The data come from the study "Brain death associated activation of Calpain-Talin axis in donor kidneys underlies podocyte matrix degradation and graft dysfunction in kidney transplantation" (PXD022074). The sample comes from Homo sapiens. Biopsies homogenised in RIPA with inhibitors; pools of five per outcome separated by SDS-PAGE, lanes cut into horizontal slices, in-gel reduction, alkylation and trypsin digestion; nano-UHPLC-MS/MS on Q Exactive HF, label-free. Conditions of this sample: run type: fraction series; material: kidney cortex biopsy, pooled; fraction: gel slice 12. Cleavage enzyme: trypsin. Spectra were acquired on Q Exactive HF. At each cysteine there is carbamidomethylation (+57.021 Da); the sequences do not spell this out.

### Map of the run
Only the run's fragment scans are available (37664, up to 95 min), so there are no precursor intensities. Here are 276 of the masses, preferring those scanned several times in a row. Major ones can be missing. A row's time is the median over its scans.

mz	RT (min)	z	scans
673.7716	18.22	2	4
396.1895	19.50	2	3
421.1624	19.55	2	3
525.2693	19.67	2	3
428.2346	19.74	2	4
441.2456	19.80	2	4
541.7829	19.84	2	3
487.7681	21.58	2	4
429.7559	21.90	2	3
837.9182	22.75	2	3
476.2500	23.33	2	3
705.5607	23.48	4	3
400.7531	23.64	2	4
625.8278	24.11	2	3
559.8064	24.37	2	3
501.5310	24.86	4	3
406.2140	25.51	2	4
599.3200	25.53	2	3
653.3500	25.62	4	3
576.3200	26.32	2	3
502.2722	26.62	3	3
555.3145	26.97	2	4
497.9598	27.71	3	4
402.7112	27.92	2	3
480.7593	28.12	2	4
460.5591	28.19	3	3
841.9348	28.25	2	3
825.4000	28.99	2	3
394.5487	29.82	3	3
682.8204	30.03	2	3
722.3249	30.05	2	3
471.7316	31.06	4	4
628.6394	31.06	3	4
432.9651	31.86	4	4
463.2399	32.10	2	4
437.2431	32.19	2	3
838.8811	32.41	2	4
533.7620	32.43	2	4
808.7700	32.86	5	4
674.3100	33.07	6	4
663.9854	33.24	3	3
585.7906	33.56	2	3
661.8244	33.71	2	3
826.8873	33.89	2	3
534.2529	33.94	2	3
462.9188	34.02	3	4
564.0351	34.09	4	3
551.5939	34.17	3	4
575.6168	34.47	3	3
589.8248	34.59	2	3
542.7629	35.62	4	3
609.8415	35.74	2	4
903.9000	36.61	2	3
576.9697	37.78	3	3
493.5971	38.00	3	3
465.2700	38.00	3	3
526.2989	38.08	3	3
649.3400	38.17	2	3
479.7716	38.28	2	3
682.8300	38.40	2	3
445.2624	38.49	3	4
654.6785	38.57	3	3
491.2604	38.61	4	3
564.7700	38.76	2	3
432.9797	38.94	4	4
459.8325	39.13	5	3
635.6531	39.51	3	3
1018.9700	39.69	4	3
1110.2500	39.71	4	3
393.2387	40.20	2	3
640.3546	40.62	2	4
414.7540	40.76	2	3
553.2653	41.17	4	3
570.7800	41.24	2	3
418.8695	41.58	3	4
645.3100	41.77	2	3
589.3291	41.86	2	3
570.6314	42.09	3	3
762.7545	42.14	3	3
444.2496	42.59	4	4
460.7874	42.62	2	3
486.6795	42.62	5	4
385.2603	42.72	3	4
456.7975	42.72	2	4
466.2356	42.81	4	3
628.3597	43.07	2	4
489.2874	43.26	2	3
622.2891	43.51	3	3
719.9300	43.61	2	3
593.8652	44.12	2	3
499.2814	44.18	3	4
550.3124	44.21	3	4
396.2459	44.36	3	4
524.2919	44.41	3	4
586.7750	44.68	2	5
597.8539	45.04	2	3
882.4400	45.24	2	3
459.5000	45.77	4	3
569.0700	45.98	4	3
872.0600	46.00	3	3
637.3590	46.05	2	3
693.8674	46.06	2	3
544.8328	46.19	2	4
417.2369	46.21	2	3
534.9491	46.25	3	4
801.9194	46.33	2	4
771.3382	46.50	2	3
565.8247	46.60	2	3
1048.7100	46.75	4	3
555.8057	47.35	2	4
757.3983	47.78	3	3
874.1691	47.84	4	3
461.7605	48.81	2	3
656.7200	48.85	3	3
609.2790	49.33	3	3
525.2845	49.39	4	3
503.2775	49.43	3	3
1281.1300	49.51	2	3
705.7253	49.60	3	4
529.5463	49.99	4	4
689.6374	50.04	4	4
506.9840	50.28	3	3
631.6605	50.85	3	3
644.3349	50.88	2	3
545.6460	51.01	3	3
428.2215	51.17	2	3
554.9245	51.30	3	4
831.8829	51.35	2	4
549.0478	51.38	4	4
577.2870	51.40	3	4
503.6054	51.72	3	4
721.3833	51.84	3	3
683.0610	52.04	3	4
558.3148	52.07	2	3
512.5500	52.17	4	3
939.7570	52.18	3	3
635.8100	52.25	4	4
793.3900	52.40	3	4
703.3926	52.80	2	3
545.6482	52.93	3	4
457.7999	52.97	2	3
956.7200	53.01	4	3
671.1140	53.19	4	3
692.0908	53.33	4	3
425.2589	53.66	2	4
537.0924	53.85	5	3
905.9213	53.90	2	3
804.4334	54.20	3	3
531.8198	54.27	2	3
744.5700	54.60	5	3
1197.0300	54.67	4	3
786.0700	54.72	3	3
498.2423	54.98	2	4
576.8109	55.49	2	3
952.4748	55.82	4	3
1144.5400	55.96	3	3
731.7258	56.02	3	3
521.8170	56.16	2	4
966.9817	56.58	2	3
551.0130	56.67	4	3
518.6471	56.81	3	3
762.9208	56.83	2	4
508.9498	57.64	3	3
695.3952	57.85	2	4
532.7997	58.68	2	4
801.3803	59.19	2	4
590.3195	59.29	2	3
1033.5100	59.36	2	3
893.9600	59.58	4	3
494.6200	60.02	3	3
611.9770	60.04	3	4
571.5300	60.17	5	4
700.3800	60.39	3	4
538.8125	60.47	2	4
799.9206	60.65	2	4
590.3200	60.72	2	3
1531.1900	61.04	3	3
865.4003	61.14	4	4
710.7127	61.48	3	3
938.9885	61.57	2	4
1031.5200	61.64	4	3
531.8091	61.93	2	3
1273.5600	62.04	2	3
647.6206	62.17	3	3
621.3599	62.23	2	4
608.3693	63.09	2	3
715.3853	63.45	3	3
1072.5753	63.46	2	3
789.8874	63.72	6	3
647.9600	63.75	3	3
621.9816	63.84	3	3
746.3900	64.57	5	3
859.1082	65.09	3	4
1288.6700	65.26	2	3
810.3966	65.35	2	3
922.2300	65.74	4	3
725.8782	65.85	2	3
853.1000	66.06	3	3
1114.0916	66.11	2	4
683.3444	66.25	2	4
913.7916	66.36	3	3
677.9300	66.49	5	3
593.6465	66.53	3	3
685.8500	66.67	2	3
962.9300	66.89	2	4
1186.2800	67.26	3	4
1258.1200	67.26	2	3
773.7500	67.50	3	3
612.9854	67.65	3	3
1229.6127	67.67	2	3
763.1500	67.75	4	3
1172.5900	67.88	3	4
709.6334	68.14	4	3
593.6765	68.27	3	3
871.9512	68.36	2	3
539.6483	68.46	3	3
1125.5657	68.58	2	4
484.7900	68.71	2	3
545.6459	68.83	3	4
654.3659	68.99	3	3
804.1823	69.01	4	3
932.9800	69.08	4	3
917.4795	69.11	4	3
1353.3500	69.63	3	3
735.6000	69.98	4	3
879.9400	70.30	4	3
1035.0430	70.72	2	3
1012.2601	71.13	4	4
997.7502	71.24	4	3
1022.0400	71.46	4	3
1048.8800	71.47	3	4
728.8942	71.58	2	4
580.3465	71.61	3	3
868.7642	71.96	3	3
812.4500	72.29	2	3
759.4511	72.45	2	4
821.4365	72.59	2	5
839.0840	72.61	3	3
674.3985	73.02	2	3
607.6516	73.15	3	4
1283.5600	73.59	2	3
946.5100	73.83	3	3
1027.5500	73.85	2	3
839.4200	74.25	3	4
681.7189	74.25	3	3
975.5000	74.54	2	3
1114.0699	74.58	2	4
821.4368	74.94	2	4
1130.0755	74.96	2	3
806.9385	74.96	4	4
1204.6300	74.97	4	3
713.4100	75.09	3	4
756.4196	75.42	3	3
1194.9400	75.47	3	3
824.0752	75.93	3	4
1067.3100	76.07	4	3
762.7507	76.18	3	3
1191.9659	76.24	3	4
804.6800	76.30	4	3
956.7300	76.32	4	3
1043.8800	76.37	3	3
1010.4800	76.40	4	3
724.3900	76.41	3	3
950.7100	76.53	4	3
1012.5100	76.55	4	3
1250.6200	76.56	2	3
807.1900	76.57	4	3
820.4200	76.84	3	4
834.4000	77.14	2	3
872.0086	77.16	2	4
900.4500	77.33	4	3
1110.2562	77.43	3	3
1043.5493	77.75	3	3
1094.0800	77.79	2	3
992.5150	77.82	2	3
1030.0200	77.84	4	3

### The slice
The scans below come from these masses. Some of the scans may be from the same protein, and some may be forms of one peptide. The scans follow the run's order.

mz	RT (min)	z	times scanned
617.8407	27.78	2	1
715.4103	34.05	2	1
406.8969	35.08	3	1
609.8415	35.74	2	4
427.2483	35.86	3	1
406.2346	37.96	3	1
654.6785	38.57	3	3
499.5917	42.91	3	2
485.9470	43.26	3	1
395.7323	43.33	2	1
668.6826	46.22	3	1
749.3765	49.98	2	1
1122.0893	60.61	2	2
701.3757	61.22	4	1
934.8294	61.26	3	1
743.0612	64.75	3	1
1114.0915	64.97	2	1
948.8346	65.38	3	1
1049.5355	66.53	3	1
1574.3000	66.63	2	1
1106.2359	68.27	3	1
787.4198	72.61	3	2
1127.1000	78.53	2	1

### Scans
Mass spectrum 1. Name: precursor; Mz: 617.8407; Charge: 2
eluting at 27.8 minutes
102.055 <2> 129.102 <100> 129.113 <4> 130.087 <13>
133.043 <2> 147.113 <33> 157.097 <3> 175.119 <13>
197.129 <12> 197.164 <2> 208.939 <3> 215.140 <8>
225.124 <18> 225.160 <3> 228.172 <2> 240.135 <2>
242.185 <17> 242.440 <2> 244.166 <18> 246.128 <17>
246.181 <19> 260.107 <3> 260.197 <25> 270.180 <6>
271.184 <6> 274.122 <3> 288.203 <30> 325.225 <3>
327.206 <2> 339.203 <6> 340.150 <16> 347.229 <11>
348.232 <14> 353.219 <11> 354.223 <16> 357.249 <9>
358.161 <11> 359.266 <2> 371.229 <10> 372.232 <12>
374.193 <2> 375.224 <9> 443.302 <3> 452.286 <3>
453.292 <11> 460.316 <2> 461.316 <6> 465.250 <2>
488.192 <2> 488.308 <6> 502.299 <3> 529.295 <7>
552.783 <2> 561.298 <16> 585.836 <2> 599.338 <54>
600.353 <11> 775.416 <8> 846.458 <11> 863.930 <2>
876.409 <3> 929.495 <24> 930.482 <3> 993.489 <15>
Fragment ions: y1+ +K 147.113, y2+ +V 246.181, y3+ +I 359.266, y4+ +E 488.308, y7+ +TAD 775.416, y8+ +A 846.458, y9+ +M(ox) 993.489, b2+ +IK 242.185, b5+ +M(ox)AT 561.298, b7++ +AD 374.193, b8+ +E 876.409, y1-H2O+ 129.102, y1-NH3+ 130.087, y2-H2O+ 228.172, y9-CH4SO+ 929.495, y10-NH3++ 552.783, b2-NH3+ 225.160, b3-CH4SO+ 325.225, parent-CH4SO++ 585.836, internal DEI-H2O 340.150, internal DEI 358.161, immonium E 102.055
Possible sequences:
1. IKM(ox)ATADEIVK (very high)
From: Triokinase/FMN cyclase (TKFC, Q3LXA3)

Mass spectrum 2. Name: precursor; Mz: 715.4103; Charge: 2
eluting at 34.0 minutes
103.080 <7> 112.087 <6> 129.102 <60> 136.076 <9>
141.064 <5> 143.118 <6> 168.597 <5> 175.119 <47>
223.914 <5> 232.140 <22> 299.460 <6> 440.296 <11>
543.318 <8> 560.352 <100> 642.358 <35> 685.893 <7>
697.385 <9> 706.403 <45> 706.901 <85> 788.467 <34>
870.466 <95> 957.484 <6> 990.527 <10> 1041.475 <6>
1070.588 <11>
Fragment ions: y1+ +R 175.119, y2+ +G 232.140, y5+ +SLK 560.352, y7+ +LD 788.467, y9+ +SD 990.527, b4+ 440.296, b6+ +SD 642.358, b8+ +LD 870.466, b10+ +SL 1070.588, y5-NH3+ 543.318, a2+ 143.118, parent-H2O++ 706.403, parent-NH3++ 706.901, immonium R-NH3 112.087
Possible sequences:
1. VALRSDLDSLKGR (very high)
From: Triokinase/FMN cyclase (TKFC, Q3LXA3)

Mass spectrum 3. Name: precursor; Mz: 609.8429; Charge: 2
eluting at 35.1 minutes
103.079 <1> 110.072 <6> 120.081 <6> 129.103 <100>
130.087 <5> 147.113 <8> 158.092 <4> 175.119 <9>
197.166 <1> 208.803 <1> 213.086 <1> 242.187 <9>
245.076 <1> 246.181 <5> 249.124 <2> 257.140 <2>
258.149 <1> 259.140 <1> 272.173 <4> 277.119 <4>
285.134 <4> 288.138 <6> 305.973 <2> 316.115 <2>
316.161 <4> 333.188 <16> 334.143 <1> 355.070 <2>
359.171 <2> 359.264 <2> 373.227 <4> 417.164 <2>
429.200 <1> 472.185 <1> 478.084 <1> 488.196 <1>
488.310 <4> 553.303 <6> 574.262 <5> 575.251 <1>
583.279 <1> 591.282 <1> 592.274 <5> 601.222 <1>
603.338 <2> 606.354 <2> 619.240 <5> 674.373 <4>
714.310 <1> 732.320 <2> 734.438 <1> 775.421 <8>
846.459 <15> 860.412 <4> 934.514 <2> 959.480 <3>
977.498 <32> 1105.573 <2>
Relative to scan 1, this peptide measures about 16.00 Da lighter. Recurring here: scan 1's b2+, y1+, y2+, y3+, y4+, y7+ and y8+. Moved by the same mass: that scan's b8+ to 860.412, y9+ to 977.498.
Fragment ions: y1+ +K 147.113, y2+ +V 246.181, y3+ +I 359.264, y4+ +E 488.310, y5+ +D 603.338, y6+ +A 674.373, y7+ +T 775.421, y8+ +A 846.459, y9+ +M 977.498, y10++ +K 553.303, b2+ +IK 242.187, b3+ +M 373.227, b8+ 860.412, y1-H2O+ 129.103, y1-NH3+ 130.087, y9-H2O+ 959.480, internal ADE 316.115, internal TADE 417.164, internal ADEI 429.200
Possible sequences:
1. IKMATADEIVK (very high)
From: Triokinase/FMN cyclase (TKFC, Q3LXA3)

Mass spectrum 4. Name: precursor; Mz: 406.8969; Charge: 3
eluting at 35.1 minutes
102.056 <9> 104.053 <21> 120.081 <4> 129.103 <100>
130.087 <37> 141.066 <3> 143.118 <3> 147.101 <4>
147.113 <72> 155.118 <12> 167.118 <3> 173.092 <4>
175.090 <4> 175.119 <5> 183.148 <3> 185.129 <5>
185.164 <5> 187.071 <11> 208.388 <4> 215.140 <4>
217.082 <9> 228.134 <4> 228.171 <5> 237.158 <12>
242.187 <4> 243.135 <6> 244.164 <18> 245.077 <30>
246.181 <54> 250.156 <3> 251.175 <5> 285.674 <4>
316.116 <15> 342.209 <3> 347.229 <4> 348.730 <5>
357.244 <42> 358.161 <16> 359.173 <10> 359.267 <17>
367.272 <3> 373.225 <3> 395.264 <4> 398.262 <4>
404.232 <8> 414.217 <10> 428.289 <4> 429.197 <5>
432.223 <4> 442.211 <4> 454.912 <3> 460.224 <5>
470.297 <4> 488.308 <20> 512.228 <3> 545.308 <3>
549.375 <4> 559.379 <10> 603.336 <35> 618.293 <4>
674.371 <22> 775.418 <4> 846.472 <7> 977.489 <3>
Same neutral mass as scan 3, at another charge and at about the same time. Recurring here: scan 3's y1+, y2+, y3+, y4+, y5+, y6+, y7+ and y9+.
Fragment ions: y1+ +K 147.113, y2+ +V 246.181, y3+ +I 359.267, y4+ +E 488.308, y5+ +D 603.336, y6+ +A 674.371, y7+ +T 775.418, y9+ +MA 977.489, b2+ +IK 242.187, b3+ +M 373.225, b5+ +AT 545.308, y1-H2O+ 129.103, y1-NH3+ 130.087, y2-H2O+ 228.171, y4-H2O+ 470.297, internal AT 173.092, internal AD 187.071, internal EI-CO 215.140, internal DE-CO 217.082, internal EI 243.135, internal DE 245.077, internal ADE 316.116, internal DEI 358.161, internal ADEI 429.197, immonium E 102.056, immonium M 104.053
Possible sequences:
1. IKMATADEIVK (very high)
From: Triokinase/FMN cyclase (TKFC, Q3LXA3)

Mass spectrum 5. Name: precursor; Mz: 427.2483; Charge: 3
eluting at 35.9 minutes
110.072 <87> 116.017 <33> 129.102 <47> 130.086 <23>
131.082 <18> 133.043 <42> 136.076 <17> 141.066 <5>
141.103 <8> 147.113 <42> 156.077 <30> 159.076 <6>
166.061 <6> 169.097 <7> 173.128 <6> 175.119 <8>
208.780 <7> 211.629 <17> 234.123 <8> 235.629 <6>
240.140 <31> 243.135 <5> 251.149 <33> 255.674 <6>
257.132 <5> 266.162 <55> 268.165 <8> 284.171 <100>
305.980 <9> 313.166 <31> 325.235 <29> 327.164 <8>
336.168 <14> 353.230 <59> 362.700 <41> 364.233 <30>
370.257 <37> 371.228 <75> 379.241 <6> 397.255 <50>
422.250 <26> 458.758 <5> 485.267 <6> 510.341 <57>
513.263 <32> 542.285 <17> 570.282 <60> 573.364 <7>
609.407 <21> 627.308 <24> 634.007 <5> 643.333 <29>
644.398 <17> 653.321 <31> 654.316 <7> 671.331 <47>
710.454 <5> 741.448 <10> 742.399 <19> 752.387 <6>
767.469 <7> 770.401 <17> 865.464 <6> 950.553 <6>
Fragment ions: y1+ +K 147.113, y2+ +H 284.171, y3+ +I 397.255, y4+ +L 510.341, y4++ 255.674, y5+ +V 609.407, y6+ +T 710.454, y7+ +G 767.469, b3+ +(+26)-RGL 353.230, b4+ +C 513.263, b4++ 257.132, b5+ +G 570.282, b6+ +T 671.331, b6++ 336.168, b7+ +V 770.401, y1-H2O+ 129.102, y1-NH3+ 130.086, y2-H2O+ 266.162, b6-H2O+ 653.321, b6-H2O++ 327.164, b7-H2O+ 752.387, b8-H2O+ 865.464, a3+ 325.235, a4+ 485.267, a5+ 542.285, a6+ 643.333, a7+ 742.399, internal GT-CO 131.082, internal GT-H2O 141.066, internal GT 159.076, internal IH 251.149, internal LIH 364.233, internal GTVL 371.228, immonium H 110.072, immonium C(cam) 133.043
Possible sequences:
1. (+26)-RGLCGTVLIHK (moderate)
From: Triokinase/FMN cyclase (TKFC, Q3LXA3), if the peptide is right

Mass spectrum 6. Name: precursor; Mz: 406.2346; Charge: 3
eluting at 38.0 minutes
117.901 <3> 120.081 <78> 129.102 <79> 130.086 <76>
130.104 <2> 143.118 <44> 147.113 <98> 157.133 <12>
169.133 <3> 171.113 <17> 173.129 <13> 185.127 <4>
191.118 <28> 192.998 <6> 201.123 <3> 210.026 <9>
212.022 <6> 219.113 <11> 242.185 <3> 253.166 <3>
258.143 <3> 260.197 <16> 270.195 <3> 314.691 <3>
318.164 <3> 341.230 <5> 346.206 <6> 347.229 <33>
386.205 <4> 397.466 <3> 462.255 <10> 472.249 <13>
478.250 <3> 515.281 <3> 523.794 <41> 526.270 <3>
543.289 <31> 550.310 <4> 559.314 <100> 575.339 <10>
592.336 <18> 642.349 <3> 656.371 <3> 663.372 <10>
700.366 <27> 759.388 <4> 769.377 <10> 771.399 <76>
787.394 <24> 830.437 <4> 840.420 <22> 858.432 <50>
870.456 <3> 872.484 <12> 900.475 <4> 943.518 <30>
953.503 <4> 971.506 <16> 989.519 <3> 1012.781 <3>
Fragment ions: y1+ +K 147.113, y2+ +L 260.197, y3+ +S 347.229, y4+ +D 462.255, y5+ +L 575.339, y9++ 523.794, y10++ +A 559.314, b2+ +VA 171.113, y1-H2O+ 129.102, y1-NH3+ 130.086, y2-H2O+ 242.185, y7-H2O+ 759.388, y9-NH3++ 515.281, y10-H2O++ 550.310, a2+ 143.118, internal AL-CO 157.133, internal SL-CO 173.129, internal AL 185.127, internal SL 201.123, internal ALR 341.230, internal LRSD 472.249, y1-H2O+ M+1 130.104
Possible sequences:
1. VALRSDLDSLK (very high)
From: Triokinase/FMN cyclase (TKFC, Q3LXA3)

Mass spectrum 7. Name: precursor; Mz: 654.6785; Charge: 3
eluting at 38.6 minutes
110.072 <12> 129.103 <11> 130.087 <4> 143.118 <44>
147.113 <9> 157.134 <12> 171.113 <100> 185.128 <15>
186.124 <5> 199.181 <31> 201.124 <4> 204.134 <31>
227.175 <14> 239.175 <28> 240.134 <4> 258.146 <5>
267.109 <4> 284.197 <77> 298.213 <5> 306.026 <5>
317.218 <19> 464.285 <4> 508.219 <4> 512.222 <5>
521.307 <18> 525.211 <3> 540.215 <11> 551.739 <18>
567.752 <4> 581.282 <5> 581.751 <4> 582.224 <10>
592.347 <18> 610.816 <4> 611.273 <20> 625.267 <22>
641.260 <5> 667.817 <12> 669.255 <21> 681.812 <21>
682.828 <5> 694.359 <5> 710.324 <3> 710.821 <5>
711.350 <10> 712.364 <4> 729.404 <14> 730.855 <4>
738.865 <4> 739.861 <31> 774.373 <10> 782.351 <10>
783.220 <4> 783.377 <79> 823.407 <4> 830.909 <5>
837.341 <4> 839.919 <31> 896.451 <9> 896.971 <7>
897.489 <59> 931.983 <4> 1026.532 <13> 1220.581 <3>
Fragment ions: y1+ +K 147.113, y2+ +G 204.134, y3+ +I 317.218, y4+ +F 464.285, y5+ +G 521.307, y6+ +A 592.347, y7+ +H 729.404, y9+ +PA 897.489, y10+ +E 1026.532, y12++ +GH 610.816, y15++ +GGS 711.350, y16++ +G 739.861, y17++ +S 783.377, y18++ +L 839.919, y20++ +AL 931.983, b2+ +VA 171.113, b3+ +L 284.197, b18++ 823.407, y1-H2O+ 129.103, y1-NH3+ 130.087, y2-H2O+ 186.124, y16-H2O++ 730.855, y17-H2O++ 774.373, y18-H2O++ 830.909, a2+ 143.118, internal AL-CO 157.134, internal AL 185.128, internal LL-CO 199.181, internal LS 201.124, internal LL 227.175, internal LSG-H2O 240.134, internal LSG 258.146, internal HE 267.109, internal ALL 298.213, internal PAHAGF 581.282, immonium H 110.072
Possible sequences:
1. VALLSGGGSGHEPAHAGFIGK (very high)
From: Triokinase/FMN cyclase (TKFC, Q3LXA3)

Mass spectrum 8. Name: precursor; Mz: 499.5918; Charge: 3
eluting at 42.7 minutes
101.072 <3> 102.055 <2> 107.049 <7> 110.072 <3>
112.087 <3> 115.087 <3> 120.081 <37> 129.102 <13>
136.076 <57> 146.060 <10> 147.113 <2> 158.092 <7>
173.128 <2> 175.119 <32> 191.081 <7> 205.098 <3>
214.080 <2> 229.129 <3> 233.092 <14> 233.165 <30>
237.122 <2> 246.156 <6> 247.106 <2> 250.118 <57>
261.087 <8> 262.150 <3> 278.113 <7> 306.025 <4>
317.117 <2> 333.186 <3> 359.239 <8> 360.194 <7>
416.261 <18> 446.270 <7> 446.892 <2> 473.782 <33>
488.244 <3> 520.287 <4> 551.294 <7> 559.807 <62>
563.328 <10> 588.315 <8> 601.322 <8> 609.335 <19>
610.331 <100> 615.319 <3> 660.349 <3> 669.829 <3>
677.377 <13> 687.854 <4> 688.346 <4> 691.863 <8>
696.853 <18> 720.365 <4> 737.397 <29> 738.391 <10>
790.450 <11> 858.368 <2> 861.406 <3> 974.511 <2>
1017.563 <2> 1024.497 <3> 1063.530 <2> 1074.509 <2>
Fragment ions: y1+ +R 175.119, y2+ +A 246.156, y3+ +L 359.239, y4+ +G 416.261, y5+ +F 563.328, y6+ +N 677.377, y7+ +L 790.450, y8++ +R 473.782, y10++ +GD 559.807, y11++ +T 610.331, y12++ +Y 691.863, b2+ +NY 278.113, y1-NH3+ 158.092, y2-NH3+ 229.129, y6-NH3+ 660.349, y10-NH3++ 551.294, y11-H2O++ 601.322, b2-NH3+ 261.087, a2+ 250.118, internal FG 205.098, immonium R-NH3 112.087, immonium F 120.081, immonium Y 136.076
Possible sequences:
1. NYTGDRLNFGLAR (very high)
From: Triokinase/FMN cyclase (TKFC, Q3LXA3)

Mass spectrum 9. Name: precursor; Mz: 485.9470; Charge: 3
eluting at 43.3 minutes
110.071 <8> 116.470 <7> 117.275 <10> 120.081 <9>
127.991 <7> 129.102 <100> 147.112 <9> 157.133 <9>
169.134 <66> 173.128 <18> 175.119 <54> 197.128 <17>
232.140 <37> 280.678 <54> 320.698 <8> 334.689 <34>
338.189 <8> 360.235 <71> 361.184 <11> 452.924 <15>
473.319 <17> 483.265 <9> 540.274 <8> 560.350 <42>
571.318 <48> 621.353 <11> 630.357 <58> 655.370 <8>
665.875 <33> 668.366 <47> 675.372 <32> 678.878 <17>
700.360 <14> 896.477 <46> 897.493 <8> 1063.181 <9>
Relative to scan 2, the neutral mass is about 26.01 Da heavier. The peaks in common include that scan's y1+, y2+ and y5+. Moved by the same mass: scan 2's b6+ to 668.366, b8+ to 896.477.
Fragment ions: y1+ +R 175.119, y2+ +G 232.140, y3+ +K 360.235, y4+ +L 473.319, y5+ +S 560.350, y5++ 280.678, y6+ +D 675.372, y6++ 338.189, y11++ 630.357, y12++ +A 665.875, b2+ +(+26)-VA 197.128, b6+ 668.366, b6++ 334.689, b8+ +LD 896.477, y11-H2O++ 621.353, a2+ 169.134
Possible sequences:
1. (+26)-VALRSDLDSLKGR (high)
From: Triokinase/FMN cyclase (TKFC, Q3LXA3)

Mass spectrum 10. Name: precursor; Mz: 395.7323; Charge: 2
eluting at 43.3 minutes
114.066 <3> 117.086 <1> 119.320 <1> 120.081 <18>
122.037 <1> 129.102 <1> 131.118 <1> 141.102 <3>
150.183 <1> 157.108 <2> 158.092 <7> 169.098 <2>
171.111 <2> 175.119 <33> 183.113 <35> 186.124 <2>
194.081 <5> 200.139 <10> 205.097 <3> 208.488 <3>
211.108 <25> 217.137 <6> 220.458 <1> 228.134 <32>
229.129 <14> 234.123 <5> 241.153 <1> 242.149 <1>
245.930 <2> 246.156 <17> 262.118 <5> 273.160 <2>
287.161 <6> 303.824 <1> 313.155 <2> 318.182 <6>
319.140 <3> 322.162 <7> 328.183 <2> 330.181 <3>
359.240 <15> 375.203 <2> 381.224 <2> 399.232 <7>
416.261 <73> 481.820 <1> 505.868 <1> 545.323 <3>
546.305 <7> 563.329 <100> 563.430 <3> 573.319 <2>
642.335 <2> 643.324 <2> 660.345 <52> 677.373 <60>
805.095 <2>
Relative to scan 8, this peptide measures about 706.30 Da lighter. Shared peaks include that scan's y1+, y2+, y3+, y4+, y5+ and y6+.
Fragment ions: y1+ +R 175.119, y2+ +A 246.156, y3+ +L 359.240, y4+ +G 416.261, y5+ +F 563.329, y6+ +N 677.373, b2+ +LN 228.134, b3+ +F 375.203, y1-H2O+ 157.108, y1-NH3+ 158.092, y2-NH3+ 229.129, y4-NH3+ 399.232, y5-NH3+ 546.305, y6-NH3+ 660.345, b2-NH3+ 211.108, a2+ 200.139, internal GL 171.111, internal FG 205.097, internal NF-CO 234.123, internal GLA 242.149, internal NF 262.118, internal FGL 318.182, internal NFG 319.140, immonium F 120.081
Possible sequences:
1. LNFGLAR (very high)
From: Triokinase/FMN cyclase (TKFC, Q3LXA3)

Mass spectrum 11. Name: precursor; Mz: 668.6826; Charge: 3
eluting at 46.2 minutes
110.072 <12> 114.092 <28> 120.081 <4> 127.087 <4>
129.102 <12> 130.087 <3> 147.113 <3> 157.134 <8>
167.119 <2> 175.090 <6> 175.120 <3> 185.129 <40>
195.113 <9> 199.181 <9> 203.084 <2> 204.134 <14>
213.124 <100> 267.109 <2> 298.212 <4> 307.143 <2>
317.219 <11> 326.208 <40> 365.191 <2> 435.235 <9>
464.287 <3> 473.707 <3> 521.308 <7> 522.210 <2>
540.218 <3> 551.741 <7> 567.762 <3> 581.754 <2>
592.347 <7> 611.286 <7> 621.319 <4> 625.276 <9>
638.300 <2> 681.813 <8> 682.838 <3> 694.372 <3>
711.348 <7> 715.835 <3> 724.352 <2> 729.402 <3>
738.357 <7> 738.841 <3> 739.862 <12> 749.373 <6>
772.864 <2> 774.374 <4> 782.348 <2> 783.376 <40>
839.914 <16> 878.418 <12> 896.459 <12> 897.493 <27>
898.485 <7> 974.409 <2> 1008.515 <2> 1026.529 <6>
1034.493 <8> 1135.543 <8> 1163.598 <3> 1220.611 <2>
Compared with scan 7, this peptide measures about 42.01 Da heavier. Recurring here: scan 7's y6+, y7+, y9+, y10+, y15++, y16++, y17++ and y18++. Shifted by that mass: that scan's b2+ to 213.124, b3+ to 326.208.
Fragment ions: y1+ +K 147.113, y2+ +G 204.134, y3+ +I 317.219, y4+ +F 464.287, y5+ +G 521.308, y6+ +A 592.347, y7+ +H 729.402, y9+ +PA 897.493, y10+ +E 1026.529, y11+ +H 1163.598, y12+ +G 1220.611, y14++ +GS 682.838, y15++ +G 711.348, y16++ +G 739.862, y17++ +S 783.376, y18++ +L 839.914, y19++ +L 896.459, b2+ +(ac)-VA 213.124, b3+ +L 326.208, y1-H2O+ 129.102, y1-NH3+ 130.087, y10-H2O+ 1008.515, y17-H2O++ 774.374, b2-H2O+ 195.113, a1+ 114.092, a2+ 185.129, a3+ 298.212, internal HE 267.109, immonium H 110.072, immonium F 120.081
Possible sequences:
1. (ac)-VALLSGGGSGHEPAHAGFIGK (high)
From: Triokinase/FMN cyclase (TKFC, Q3LXA3)

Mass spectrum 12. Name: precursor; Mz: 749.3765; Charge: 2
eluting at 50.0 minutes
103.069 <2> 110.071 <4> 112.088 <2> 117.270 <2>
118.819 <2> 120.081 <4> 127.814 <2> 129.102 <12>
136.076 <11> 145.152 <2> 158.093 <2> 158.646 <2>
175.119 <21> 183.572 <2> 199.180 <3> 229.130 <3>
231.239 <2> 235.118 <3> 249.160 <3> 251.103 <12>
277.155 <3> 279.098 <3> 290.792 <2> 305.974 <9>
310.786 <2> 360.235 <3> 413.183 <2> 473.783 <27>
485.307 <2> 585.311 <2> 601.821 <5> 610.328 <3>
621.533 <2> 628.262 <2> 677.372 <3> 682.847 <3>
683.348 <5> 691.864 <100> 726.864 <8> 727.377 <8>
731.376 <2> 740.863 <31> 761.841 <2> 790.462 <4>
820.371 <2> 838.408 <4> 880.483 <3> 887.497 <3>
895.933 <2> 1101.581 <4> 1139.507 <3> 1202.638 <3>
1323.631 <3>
Relative to scan 8, this peptide measures about 0.98 Da heavier. Recurring here: scan 8's y1+, y6+, y7+, y8++, y11++ and y12++. Moved by the same mass: that scan's b2+ to 279.098.
Fragment ions: y1+ +R 175.119, y6+ 677.372, y7+ +L 790.462, y8++ +R 473.783, y11++ +TGD 610.328, y12++ +Y 691.864, b2+ +N(deam)Y 279.098, b10+ 1139.507, b12+ +LA 1323.631, y1-NH3+ 158.093, y2-NH3+ 229.130, y10-NH3+ 1101.581, y11-NH3+ 1202.638, y11-NH3++ 601.821, y12-NH3++ 683.348, a2+ 251.103, parent-NH3++ 740.863, immonium R-NH3 112.088, immonium F 120.081, immonium Y 136.076
Possible sequences:
1. N(deam)YTGDRLNFGLAR (very high)
From: Triokinase/FMN cyclase (TKFC, Q3LXA3)

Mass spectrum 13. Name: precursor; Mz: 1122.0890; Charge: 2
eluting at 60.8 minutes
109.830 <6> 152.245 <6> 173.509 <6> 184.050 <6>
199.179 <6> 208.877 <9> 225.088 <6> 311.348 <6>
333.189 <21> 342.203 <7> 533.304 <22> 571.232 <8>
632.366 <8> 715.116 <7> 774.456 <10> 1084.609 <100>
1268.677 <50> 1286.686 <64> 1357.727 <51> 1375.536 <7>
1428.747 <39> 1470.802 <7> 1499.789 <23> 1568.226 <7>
Fragment ions: y3+ +TGR 333.189, y5+ +SI 533.304, y6+ +V 632.366, y8+ +AA 774.456, y11+ +PNV 1084.609, y12+ +W(ox) 1286.686, y13+ +A 1357.727, y14+ +A 1428.747, y15+ +A 1499.789, b3+ +LID 342.203, y12-H2O+ 1268.677, a2+ 199.179
Possible sequences:
1. LIDAETTAAAW(ox)PNVAAVSITGR (low)
From: Triokinase/FMN cyclase (TKFC, Q3LXA3), if the peptide is right

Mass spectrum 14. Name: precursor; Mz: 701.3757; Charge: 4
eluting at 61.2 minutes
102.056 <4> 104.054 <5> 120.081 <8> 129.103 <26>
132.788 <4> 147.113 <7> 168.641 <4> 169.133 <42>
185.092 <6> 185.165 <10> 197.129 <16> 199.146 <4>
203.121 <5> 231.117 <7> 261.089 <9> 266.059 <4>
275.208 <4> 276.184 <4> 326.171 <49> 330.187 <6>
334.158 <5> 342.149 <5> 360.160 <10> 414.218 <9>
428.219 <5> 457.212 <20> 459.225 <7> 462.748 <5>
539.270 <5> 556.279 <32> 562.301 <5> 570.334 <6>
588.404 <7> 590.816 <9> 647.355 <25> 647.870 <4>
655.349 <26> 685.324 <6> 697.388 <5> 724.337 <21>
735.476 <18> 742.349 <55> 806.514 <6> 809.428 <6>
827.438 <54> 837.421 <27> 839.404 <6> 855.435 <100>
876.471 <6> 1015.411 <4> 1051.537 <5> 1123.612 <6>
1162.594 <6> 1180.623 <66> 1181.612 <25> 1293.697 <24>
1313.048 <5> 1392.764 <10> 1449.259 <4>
Fragment ions: y1+ +K 147.113, y2+ +K 275.208, y5+ +TVL 588.404, y6+ +F 735.476, y7+ +A 806.514, y10+ +DDS 1123.612, y10++ 562.301, y11+ +G 1180.623, y11++ 590.816, y12+ +I 1293.697, y12++ 647.355, y13+ +V 1392.764, y16++ +EMV 876.471, b5+ 556.279, b6+ +E 685.324, b7+ +G 742.349, b8+ +I 855.435, b8++ 428.219, b10+ +PV 1051.537, y1-H2O+ 129.103, b6-H2O++ 334.158, b7-H2O+ 724.337, b8-H2O+ 837.421, b11-H2O+ 1162.594, a1+ 102.056, a8+ 827.438, internal PV-CO 169.133, internal PV 197.129, internal VV 199.146, internal MV-CO 203.121, internal MV 231.117, internal EM 261.089, internal PVE 326.171, internal MVV 330.187, internal VEM-H2O 342.149, internal VEM 360.160, internal PVEM 457.212, internal VEMV 459.225, internal PVEMVV 655.349, immonium M 104.054, immonium F 120.081
Possible sequences:
1. EQARAEGIPVEMVVIGDDSAFTVLKK (very high)
From: Triokinase/FMN cyclase (TKFC, Q3LXA3)

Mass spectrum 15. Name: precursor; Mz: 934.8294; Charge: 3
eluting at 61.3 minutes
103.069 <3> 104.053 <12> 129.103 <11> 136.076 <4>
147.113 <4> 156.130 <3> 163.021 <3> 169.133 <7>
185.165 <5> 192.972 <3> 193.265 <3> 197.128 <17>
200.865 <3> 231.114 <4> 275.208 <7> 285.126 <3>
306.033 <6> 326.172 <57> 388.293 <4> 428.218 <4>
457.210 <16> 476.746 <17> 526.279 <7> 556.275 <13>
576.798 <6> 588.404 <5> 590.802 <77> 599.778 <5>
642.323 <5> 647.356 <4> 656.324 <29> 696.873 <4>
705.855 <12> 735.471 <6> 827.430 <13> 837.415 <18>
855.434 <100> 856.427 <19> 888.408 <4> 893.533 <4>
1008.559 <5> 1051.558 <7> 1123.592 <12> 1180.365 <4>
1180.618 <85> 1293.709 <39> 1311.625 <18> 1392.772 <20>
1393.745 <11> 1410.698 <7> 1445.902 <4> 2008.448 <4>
The same neutral mass as scan 14, at another charge and at about the same time. The peaks in common include that scan's y1+, y2+, y5+, y6+, y10+, y12+, y12++ and y13+.
Fragment ions: y1+ +K 147.113, y2+ +K 275.208, y3+ +L 388.293, y5+ +TV 588.404, y6+ +F 735.471, y8+ +SA 893.533, y9+ +D 1008.559, y10+ +D 1123.592, y12+ +IG 1293.709, y12++ 647.356, y13+ +V 1392.772, b5+ 556.275, b8+ +EGI 855.434, b8++ 428.218, b9++ +P 476.746, b10+ +V 1051.558, b10++ 526.279, b11+ +E 1180.618, b11++ 590.802, b12+ +M 1311.625, b12++ 656.324, b13+ +V 1410.698, b13++ 705.855, y1-H2O+ 129.103, b8-H2O+ 837.415, internal PV-CO 169.133, internal PV 197.128, internal MV 231.114, internal PVE 326.172, internal PVEM 457.210, immonium M 104.053
Possible sequences:
1. EQARAEGIPVEMVVIGDDSAFTVLKK (very high)
From: Triokinase/FMN cyclase (TKFC, Q3LXA3)

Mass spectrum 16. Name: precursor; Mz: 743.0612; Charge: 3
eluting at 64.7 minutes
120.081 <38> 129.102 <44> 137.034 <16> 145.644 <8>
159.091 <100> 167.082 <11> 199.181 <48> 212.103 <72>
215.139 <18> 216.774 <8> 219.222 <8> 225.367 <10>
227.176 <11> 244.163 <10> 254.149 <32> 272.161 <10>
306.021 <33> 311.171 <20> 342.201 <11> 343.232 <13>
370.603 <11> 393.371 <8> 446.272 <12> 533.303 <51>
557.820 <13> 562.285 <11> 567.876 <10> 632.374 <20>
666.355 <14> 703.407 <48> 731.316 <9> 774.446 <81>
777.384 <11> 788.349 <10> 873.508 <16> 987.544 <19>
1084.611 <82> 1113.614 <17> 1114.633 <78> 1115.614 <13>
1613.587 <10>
Fragment ions: y4+ 446.272, y5+ +S 533.303, y6+ +V 632.374, y7+ +A 703.407, y8+ +A 774.446, y9+ +V 873.508, y10+ +N 987.544, y11+ +P 1084.611, b2+ +LI 227.176, b3+ +D 342.201, a2+ 199.181, internal PN 212.103, internal IT 215.139, internal ITG-H2O 254.149, internal ITG 272.161, internal PNV 311.171, immonium W 159.091
Possible sequences:
1. LIDAETTAAAWPNVAAVSITGR (high)
From: Triokinase/FMN cyclase (TKFC, Q3LXA3)

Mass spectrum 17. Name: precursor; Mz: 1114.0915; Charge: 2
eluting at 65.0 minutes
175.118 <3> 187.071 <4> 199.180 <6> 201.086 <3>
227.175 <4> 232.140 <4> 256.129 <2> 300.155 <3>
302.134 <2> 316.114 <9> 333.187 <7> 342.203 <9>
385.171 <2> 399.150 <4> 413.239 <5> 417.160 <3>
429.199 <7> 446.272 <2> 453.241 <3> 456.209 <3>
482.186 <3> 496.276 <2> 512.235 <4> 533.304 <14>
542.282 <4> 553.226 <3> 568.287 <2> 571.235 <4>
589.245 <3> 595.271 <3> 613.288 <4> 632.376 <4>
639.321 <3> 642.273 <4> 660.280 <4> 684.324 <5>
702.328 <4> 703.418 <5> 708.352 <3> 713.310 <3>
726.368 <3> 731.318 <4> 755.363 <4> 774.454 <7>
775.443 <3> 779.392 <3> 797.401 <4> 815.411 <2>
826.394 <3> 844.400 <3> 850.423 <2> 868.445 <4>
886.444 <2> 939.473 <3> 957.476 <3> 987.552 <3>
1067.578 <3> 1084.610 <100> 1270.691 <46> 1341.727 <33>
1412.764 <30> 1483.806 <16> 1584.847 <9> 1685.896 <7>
Same neutral mass as scan 16, at another charge and at about the same time. Recurring here: scan 16's b2+, b3+, y4+, y5+, y6+, y8+, y10+ and y11+.
Fragment ions: y1+ +R 175.118, y2+ +G 232.140, y3+ +T 333.187, y4+ +I 446.272, y5+ +S 533.304, y6+ +V 632.376, y8+ +AA 774.454, y10+ +NV 987.552, y11+ +P 1084.610, y12+ +W 1270.691, y13+ +A 1341.727, y14+ +A 1412.764, y15+ +A 1483.806, y16+ +T 1584.847, y17+ +T 1685.896, b2+ +LI 227.175, b3+ +D 342.203, b4+ +A 413.239, b5+ +E 542.282, b8+ +TTA 815.411, b9+ +A 886.444, y11-NH3+ 1067.578, b7-H2O+ 726.368, b8-H2O+ 797.401, b9-H2O+ 868.445, b10-H2O+ 939.473, a2+ 199.180, internal DA 187.071, internal AE 201.086, internal IDA 300.155, internal AET 302.134, internal DAE 316.114, internal DAET 417.160, internal IDAE 429.199
Possible sequences:
1. LIDAETTAAAWPNVAAVSITGR (very high)
From: Triokinase/FMN cyclase (TKFC, Q3LXA3)

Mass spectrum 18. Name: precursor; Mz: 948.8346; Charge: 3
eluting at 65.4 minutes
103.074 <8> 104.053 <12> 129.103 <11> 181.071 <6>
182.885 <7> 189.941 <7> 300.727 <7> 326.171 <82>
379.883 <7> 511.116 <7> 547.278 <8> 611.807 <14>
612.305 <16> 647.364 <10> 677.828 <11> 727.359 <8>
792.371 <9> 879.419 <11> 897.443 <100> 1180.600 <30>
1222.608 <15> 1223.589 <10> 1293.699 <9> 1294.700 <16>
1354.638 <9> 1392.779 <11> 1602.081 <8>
Fragment ions: y11+ 1180.600, y12+ +I 1293.699, y12++ 647.364, y13+ +V 1392.779, b8+ 897.443, b10++ +PV 547.278, b11+ +E 1222.608, b11++ 611.807, y1-H2O+ 129.103, b8-H2O+ 879.419, internal PVE 326.171, immonium M 104.053, b11++ M+1 612.305
Possible sequences:
1. (ac)-EQARAEGIPVEMVVIGDDSAFTVLKK (very low)
From: Triokinase/FMN cyclase (TKFC, Q3LXA3), if the peptide is right

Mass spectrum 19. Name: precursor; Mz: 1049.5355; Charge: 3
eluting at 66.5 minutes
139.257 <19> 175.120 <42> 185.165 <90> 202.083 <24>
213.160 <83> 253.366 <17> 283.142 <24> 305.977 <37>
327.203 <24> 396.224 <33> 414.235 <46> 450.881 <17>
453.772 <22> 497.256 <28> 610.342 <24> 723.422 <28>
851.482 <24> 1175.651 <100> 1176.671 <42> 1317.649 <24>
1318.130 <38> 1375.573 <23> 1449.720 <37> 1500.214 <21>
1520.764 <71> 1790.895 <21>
Fragment ions: y1+ +R 175.120, y4+ +QGH 497.256, y5+ +L 610.342, y6+ +L 723.422, y7+ +Q 851.482, y10+ +PNL 1175.651, y12+ +CN 1449.720, y13+ +A 1520.764, y25++ 1317.649, b2+ +LV 213.160, b3+ +N 327.203, b4+ +S 414.235, b4-H2O+ 396.224, a2+ 185.165, internal NS 202.083
Possible sequences:
1. LVNSVAGCADDALAGLVACNPNLQLLQGHR (high)
From: Triokinase/FMN cyclase (TKFC, Q3LXA3)

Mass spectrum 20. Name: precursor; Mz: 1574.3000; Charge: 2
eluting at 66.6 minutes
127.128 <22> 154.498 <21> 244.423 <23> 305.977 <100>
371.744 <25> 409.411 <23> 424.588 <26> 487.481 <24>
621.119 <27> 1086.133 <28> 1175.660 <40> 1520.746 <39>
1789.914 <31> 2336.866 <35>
Fragment ions: y10+ 1175.660, y13+ +ACN 1520.746, y16+ +GLV 1789.914
Possible sequences:
1. LVNSVAGCADDALAGLVACNPNLQLLQGHR with an M+1 precursor (low)
2. LVNSVAGCADDALAGLVACN(deam)PNLQLLQGHR (very low)
The 1 Da shift has two readings: isotope or deamidation.
From: Triokinase/FMN cyclase (TKFC, Q3LXA3), if the peptide is right

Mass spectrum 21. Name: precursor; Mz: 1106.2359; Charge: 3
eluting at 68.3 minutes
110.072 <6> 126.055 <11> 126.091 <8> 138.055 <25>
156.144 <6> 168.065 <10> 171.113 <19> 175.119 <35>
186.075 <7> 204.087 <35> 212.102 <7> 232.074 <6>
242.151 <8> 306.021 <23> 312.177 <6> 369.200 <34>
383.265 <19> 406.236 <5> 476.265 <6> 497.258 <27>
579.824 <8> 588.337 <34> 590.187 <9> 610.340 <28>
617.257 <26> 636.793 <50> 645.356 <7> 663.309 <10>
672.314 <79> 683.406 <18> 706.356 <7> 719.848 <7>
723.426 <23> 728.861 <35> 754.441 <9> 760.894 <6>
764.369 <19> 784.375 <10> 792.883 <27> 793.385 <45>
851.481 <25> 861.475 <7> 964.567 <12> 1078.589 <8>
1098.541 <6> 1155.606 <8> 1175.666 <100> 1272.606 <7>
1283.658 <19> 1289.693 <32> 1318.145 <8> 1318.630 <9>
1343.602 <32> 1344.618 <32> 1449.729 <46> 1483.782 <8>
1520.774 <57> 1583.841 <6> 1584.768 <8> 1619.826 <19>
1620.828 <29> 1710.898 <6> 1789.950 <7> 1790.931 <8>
Against scan 19, this peptide measures about 170.10 Da heavier. Shared peaks include scan 19's y1+, y4+, y5+, y6+, y7+, y10+, y12+ and y13+. Shifted by that mass: scan 19's b2+ to 383.265 (b3+ here).
Fragment ions: y1+ +R 175.119, y2+ +H 312.177, y3+ +G 369.200, y4+ +Q 497.258, y5+ +L 610.340, y6+ +L 723.426, y7+ +Q 851.481, y8+ +L 964.567, y10+ +PN 1175.666, y10++ 588.337, y11+ +N 1289.693, y11++ 645.356, y12+ +C 1449.729, y13+ +A 1520.774, y13++ 760.894, y14+ +V 1619.826, y16+ +GL 1789.950, b1+ +(ac)-K 171.113, b3+ +LV 383.265, b6+ +NSV 683.406, b7+ +A 754.441, b8++ +G 406.236, b12+ 1272.606, b12++ 636.793, b13+ +A 1343.602, b13++ 672.314, b14++ +L 728.861, b15++ +A 764.369, b16+ +G 1584.768, b16++ 792.883, y10-NH3++ 579.824, b13-H2O++ 663.309, b14-H2O++ 719.848, b16-NH3++ 784.375, internal NP 212.102, internal CA 232.074, internal LQ 242.151, immonium H 110.072, b16++ M+1 793.385, y14+ M+1 1620.828
Possible sequences:
1. (ac)-KLVNSVAGCADDALAGLVACNPNLQLLQGHR (high)
From: Triokinase/FMN cyclase (TKFC, Q3LXA3)

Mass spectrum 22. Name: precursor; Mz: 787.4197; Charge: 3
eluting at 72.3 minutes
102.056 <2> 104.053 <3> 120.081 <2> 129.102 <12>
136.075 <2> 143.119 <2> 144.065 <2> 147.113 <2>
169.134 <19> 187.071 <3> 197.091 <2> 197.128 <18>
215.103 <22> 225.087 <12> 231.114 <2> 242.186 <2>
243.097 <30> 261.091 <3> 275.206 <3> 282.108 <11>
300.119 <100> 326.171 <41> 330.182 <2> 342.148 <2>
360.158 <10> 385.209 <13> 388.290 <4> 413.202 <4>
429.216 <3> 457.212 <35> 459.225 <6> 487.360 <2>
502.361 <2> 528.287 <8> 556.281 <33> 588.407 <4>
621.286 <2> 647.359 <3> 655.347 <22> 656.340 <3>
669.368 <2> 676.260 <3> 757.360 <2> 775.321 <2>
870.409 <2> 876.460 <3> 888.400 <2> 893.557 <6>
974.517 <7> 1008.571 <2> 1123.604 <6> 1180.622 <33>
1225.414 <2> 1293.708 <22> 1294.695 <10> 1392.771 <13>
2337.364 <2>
Relative to scan 15, this peptide measures about 442.23 Da lighter. Shared peaks include that scan's y2+, y3+, y5+, y9+, y10+, y12+, y12++ and y13+. Moved by the same mass: scan 15's b8+ to 413.202 (b4+ here).
Fragment ions: y1+ +K 147.113, y2+ +K 275.206, y3+ +L 388.290, y4+ +V 487.360, y5+ +T 588.407, y8+ +SAF 893.557, y9+ +D 1008.571, y10+ +D 1123.604, y12+ +IG 1293.708, y12++ 647.359, y13+ +V 1392.771, y16++ +EMV 876.460, y18++ +PV 974.517, b2+ +(ac)-AE 243.097, b3+ +G 300.119, b4+ +I 413.202, b11+ 1180.622, y1-H2O+ 129.102, b2-H2O+ 225.087, b3-H2O+ 282.108, a2+ 215.103, a4+ 385.209, internal PV-CO 169.134, internal EG 187.071, internal PV 197.128, internal MV 231.114, internal LK 242.186, internal EM 261.091, internal PVE 326.171, internal MVV 330.182, internal VEM-H2O 342.148, internal VEM 360.158, internal PVEM 457.212, internal VEMV 459.225, internal PVEMV 556.281, internal PVEMVV 655.347, immonium E 102.056, immonium M 104.053, immonium F 120.081
Possible sequences:
1. (ac)-AEGIPVEMVVIGDDSAFTVLKK (high)
From: Triokinase/FMN cyclase (TKFC, Q3LXA3)

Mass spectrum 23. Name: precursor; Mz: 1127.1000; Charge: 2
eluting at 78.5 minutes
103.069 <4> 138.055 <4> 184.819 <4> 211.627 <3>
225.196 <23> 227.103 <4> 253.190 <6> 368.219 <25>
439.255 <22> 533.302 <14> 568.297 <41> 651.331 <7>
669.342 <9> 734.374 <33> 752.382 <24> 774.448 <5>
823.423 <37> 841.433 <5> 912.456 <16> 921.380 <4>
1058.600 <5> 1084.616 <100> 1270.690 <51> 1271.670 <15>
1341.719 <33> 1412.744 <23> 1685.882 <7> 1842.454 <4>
Compared with scan 17, this peptide measures about 26.02 Da heavier. Recurring here: that scan's y5+, y8+, y11+, y12+, y13+, y14+ and y17+. Moved by the same mass: scan 17's b2+ to 253.190, b3+ to 368.219, b4+ to 439.255, b5+ to 568.297, b8+ to 841.433.
Fragment ions: y5+ 533.302, y8+ +AAV 774.448, y11+ +PNV 1084.616, y12+ +W 1270.690, y13+ +A 1341.719, y14+ +A 1412.744, y17+ +TTA 1685.882, b2+ +(+26)-LI 253.190, b3+ +D 368.219, b4+ +A 439.255, b5+ +E 568.297, b6+ +T 669.342, b8+ +TA 841.433, b9+ +A 912.456, b6-H2O+ 651.331, b7-H2O+ 752.382, b8-H2O+ 823.423, a2+ 225.196
Possible sequences:
1. (+26)-LIDAETTAAAWPNVAAVSITGR (high)
From: Triokinase/FMN cyclase (TKFC, Q3LXA3)

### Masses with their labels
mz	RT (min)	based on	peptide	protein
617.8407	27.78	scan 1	IKM(ox)ATADEIVK	TKFC
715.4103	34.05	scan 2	VALRSDLDSLKGR	TKFC
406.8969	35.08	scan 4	IKMATADEIVK	TKFC
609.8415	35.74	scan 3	IKMATADEIVK	TKFC
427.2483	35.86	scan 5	(+26)-RGLCGTVLIHK (uncertain)	TKFC, if the peptide is right
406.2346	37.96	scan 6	VALRSDLDSLK	TKFC
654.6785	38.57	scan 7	VALLSGGGSGHEPAHAGFIGK	TKFC
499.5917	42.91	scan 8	NYTGDRLNFGLAR	TKFC
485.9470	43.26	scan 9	(+26)-VALRSDLDSLKGR	TKFC
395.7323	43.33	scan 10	LNFGLAR	TKFC
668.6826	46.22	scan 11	(ac)-VALLSGGGSGHEPAHAGFIGK	TKFC
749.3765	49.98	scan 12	N(deam)YTGDRLNFGLAR	TKFC
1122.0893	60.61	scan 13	LIDAETTAAAW(ox)PNVAAVSITGR (only a guess)	TKFC, if the peptide is right
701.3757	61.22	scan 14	EQARAEGIPVEMVVIGDDSAFTVLKK	TKFC
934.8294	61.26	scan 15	EQARAEGIPVEMVVIGDDSAFTVLKK	TKFC
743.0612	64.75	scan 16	LIDAETTAAAWPNVAAVSITGR	TKFC
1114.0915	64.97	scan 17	LIDAETTAAAWPNVAAVSITGR	TKFC
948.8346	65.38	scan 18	(ac)-EQARAEGIPVEMVVIGDDSAFTVLKK (only a guess)	TKFC, if the peptide is right
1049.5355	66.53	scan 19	LVNSVAGCADDALAGLVACNPNLQLLQGHR	TKFC
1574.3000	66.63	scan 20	LVNSVAGCADDALAGLVACNPNLQLLQGHR with an M+1 precursor (only a guess)	TKFC, if the peptide is right
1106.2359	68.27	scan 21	(ac)-KLVNSVAGCADDALAGLVACNPNLQLLQGHR	TKFC
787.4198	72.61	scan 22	(ac)-AEGIPVEMVVIGDDSAFTVLKK	TKFC
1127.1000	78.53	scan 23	(+26)-LIDAETTAAAWPNVAAVSITGR	TKFC

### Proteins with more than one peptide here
- Scans 1, 2, 3, 4, 6, 7, 8, 9, 10, 11, 12, 14, 15, 16, 17, 19, 21, 22 and 23: 11 peptides of Triokinase/FMN cyclase (TKFC, Q3LXA3). These scans cover residues 5-69, 110-148, 229-239 and 326-347 of its 575 residues. Scans 5, 13, 18 and 20 may belong here too.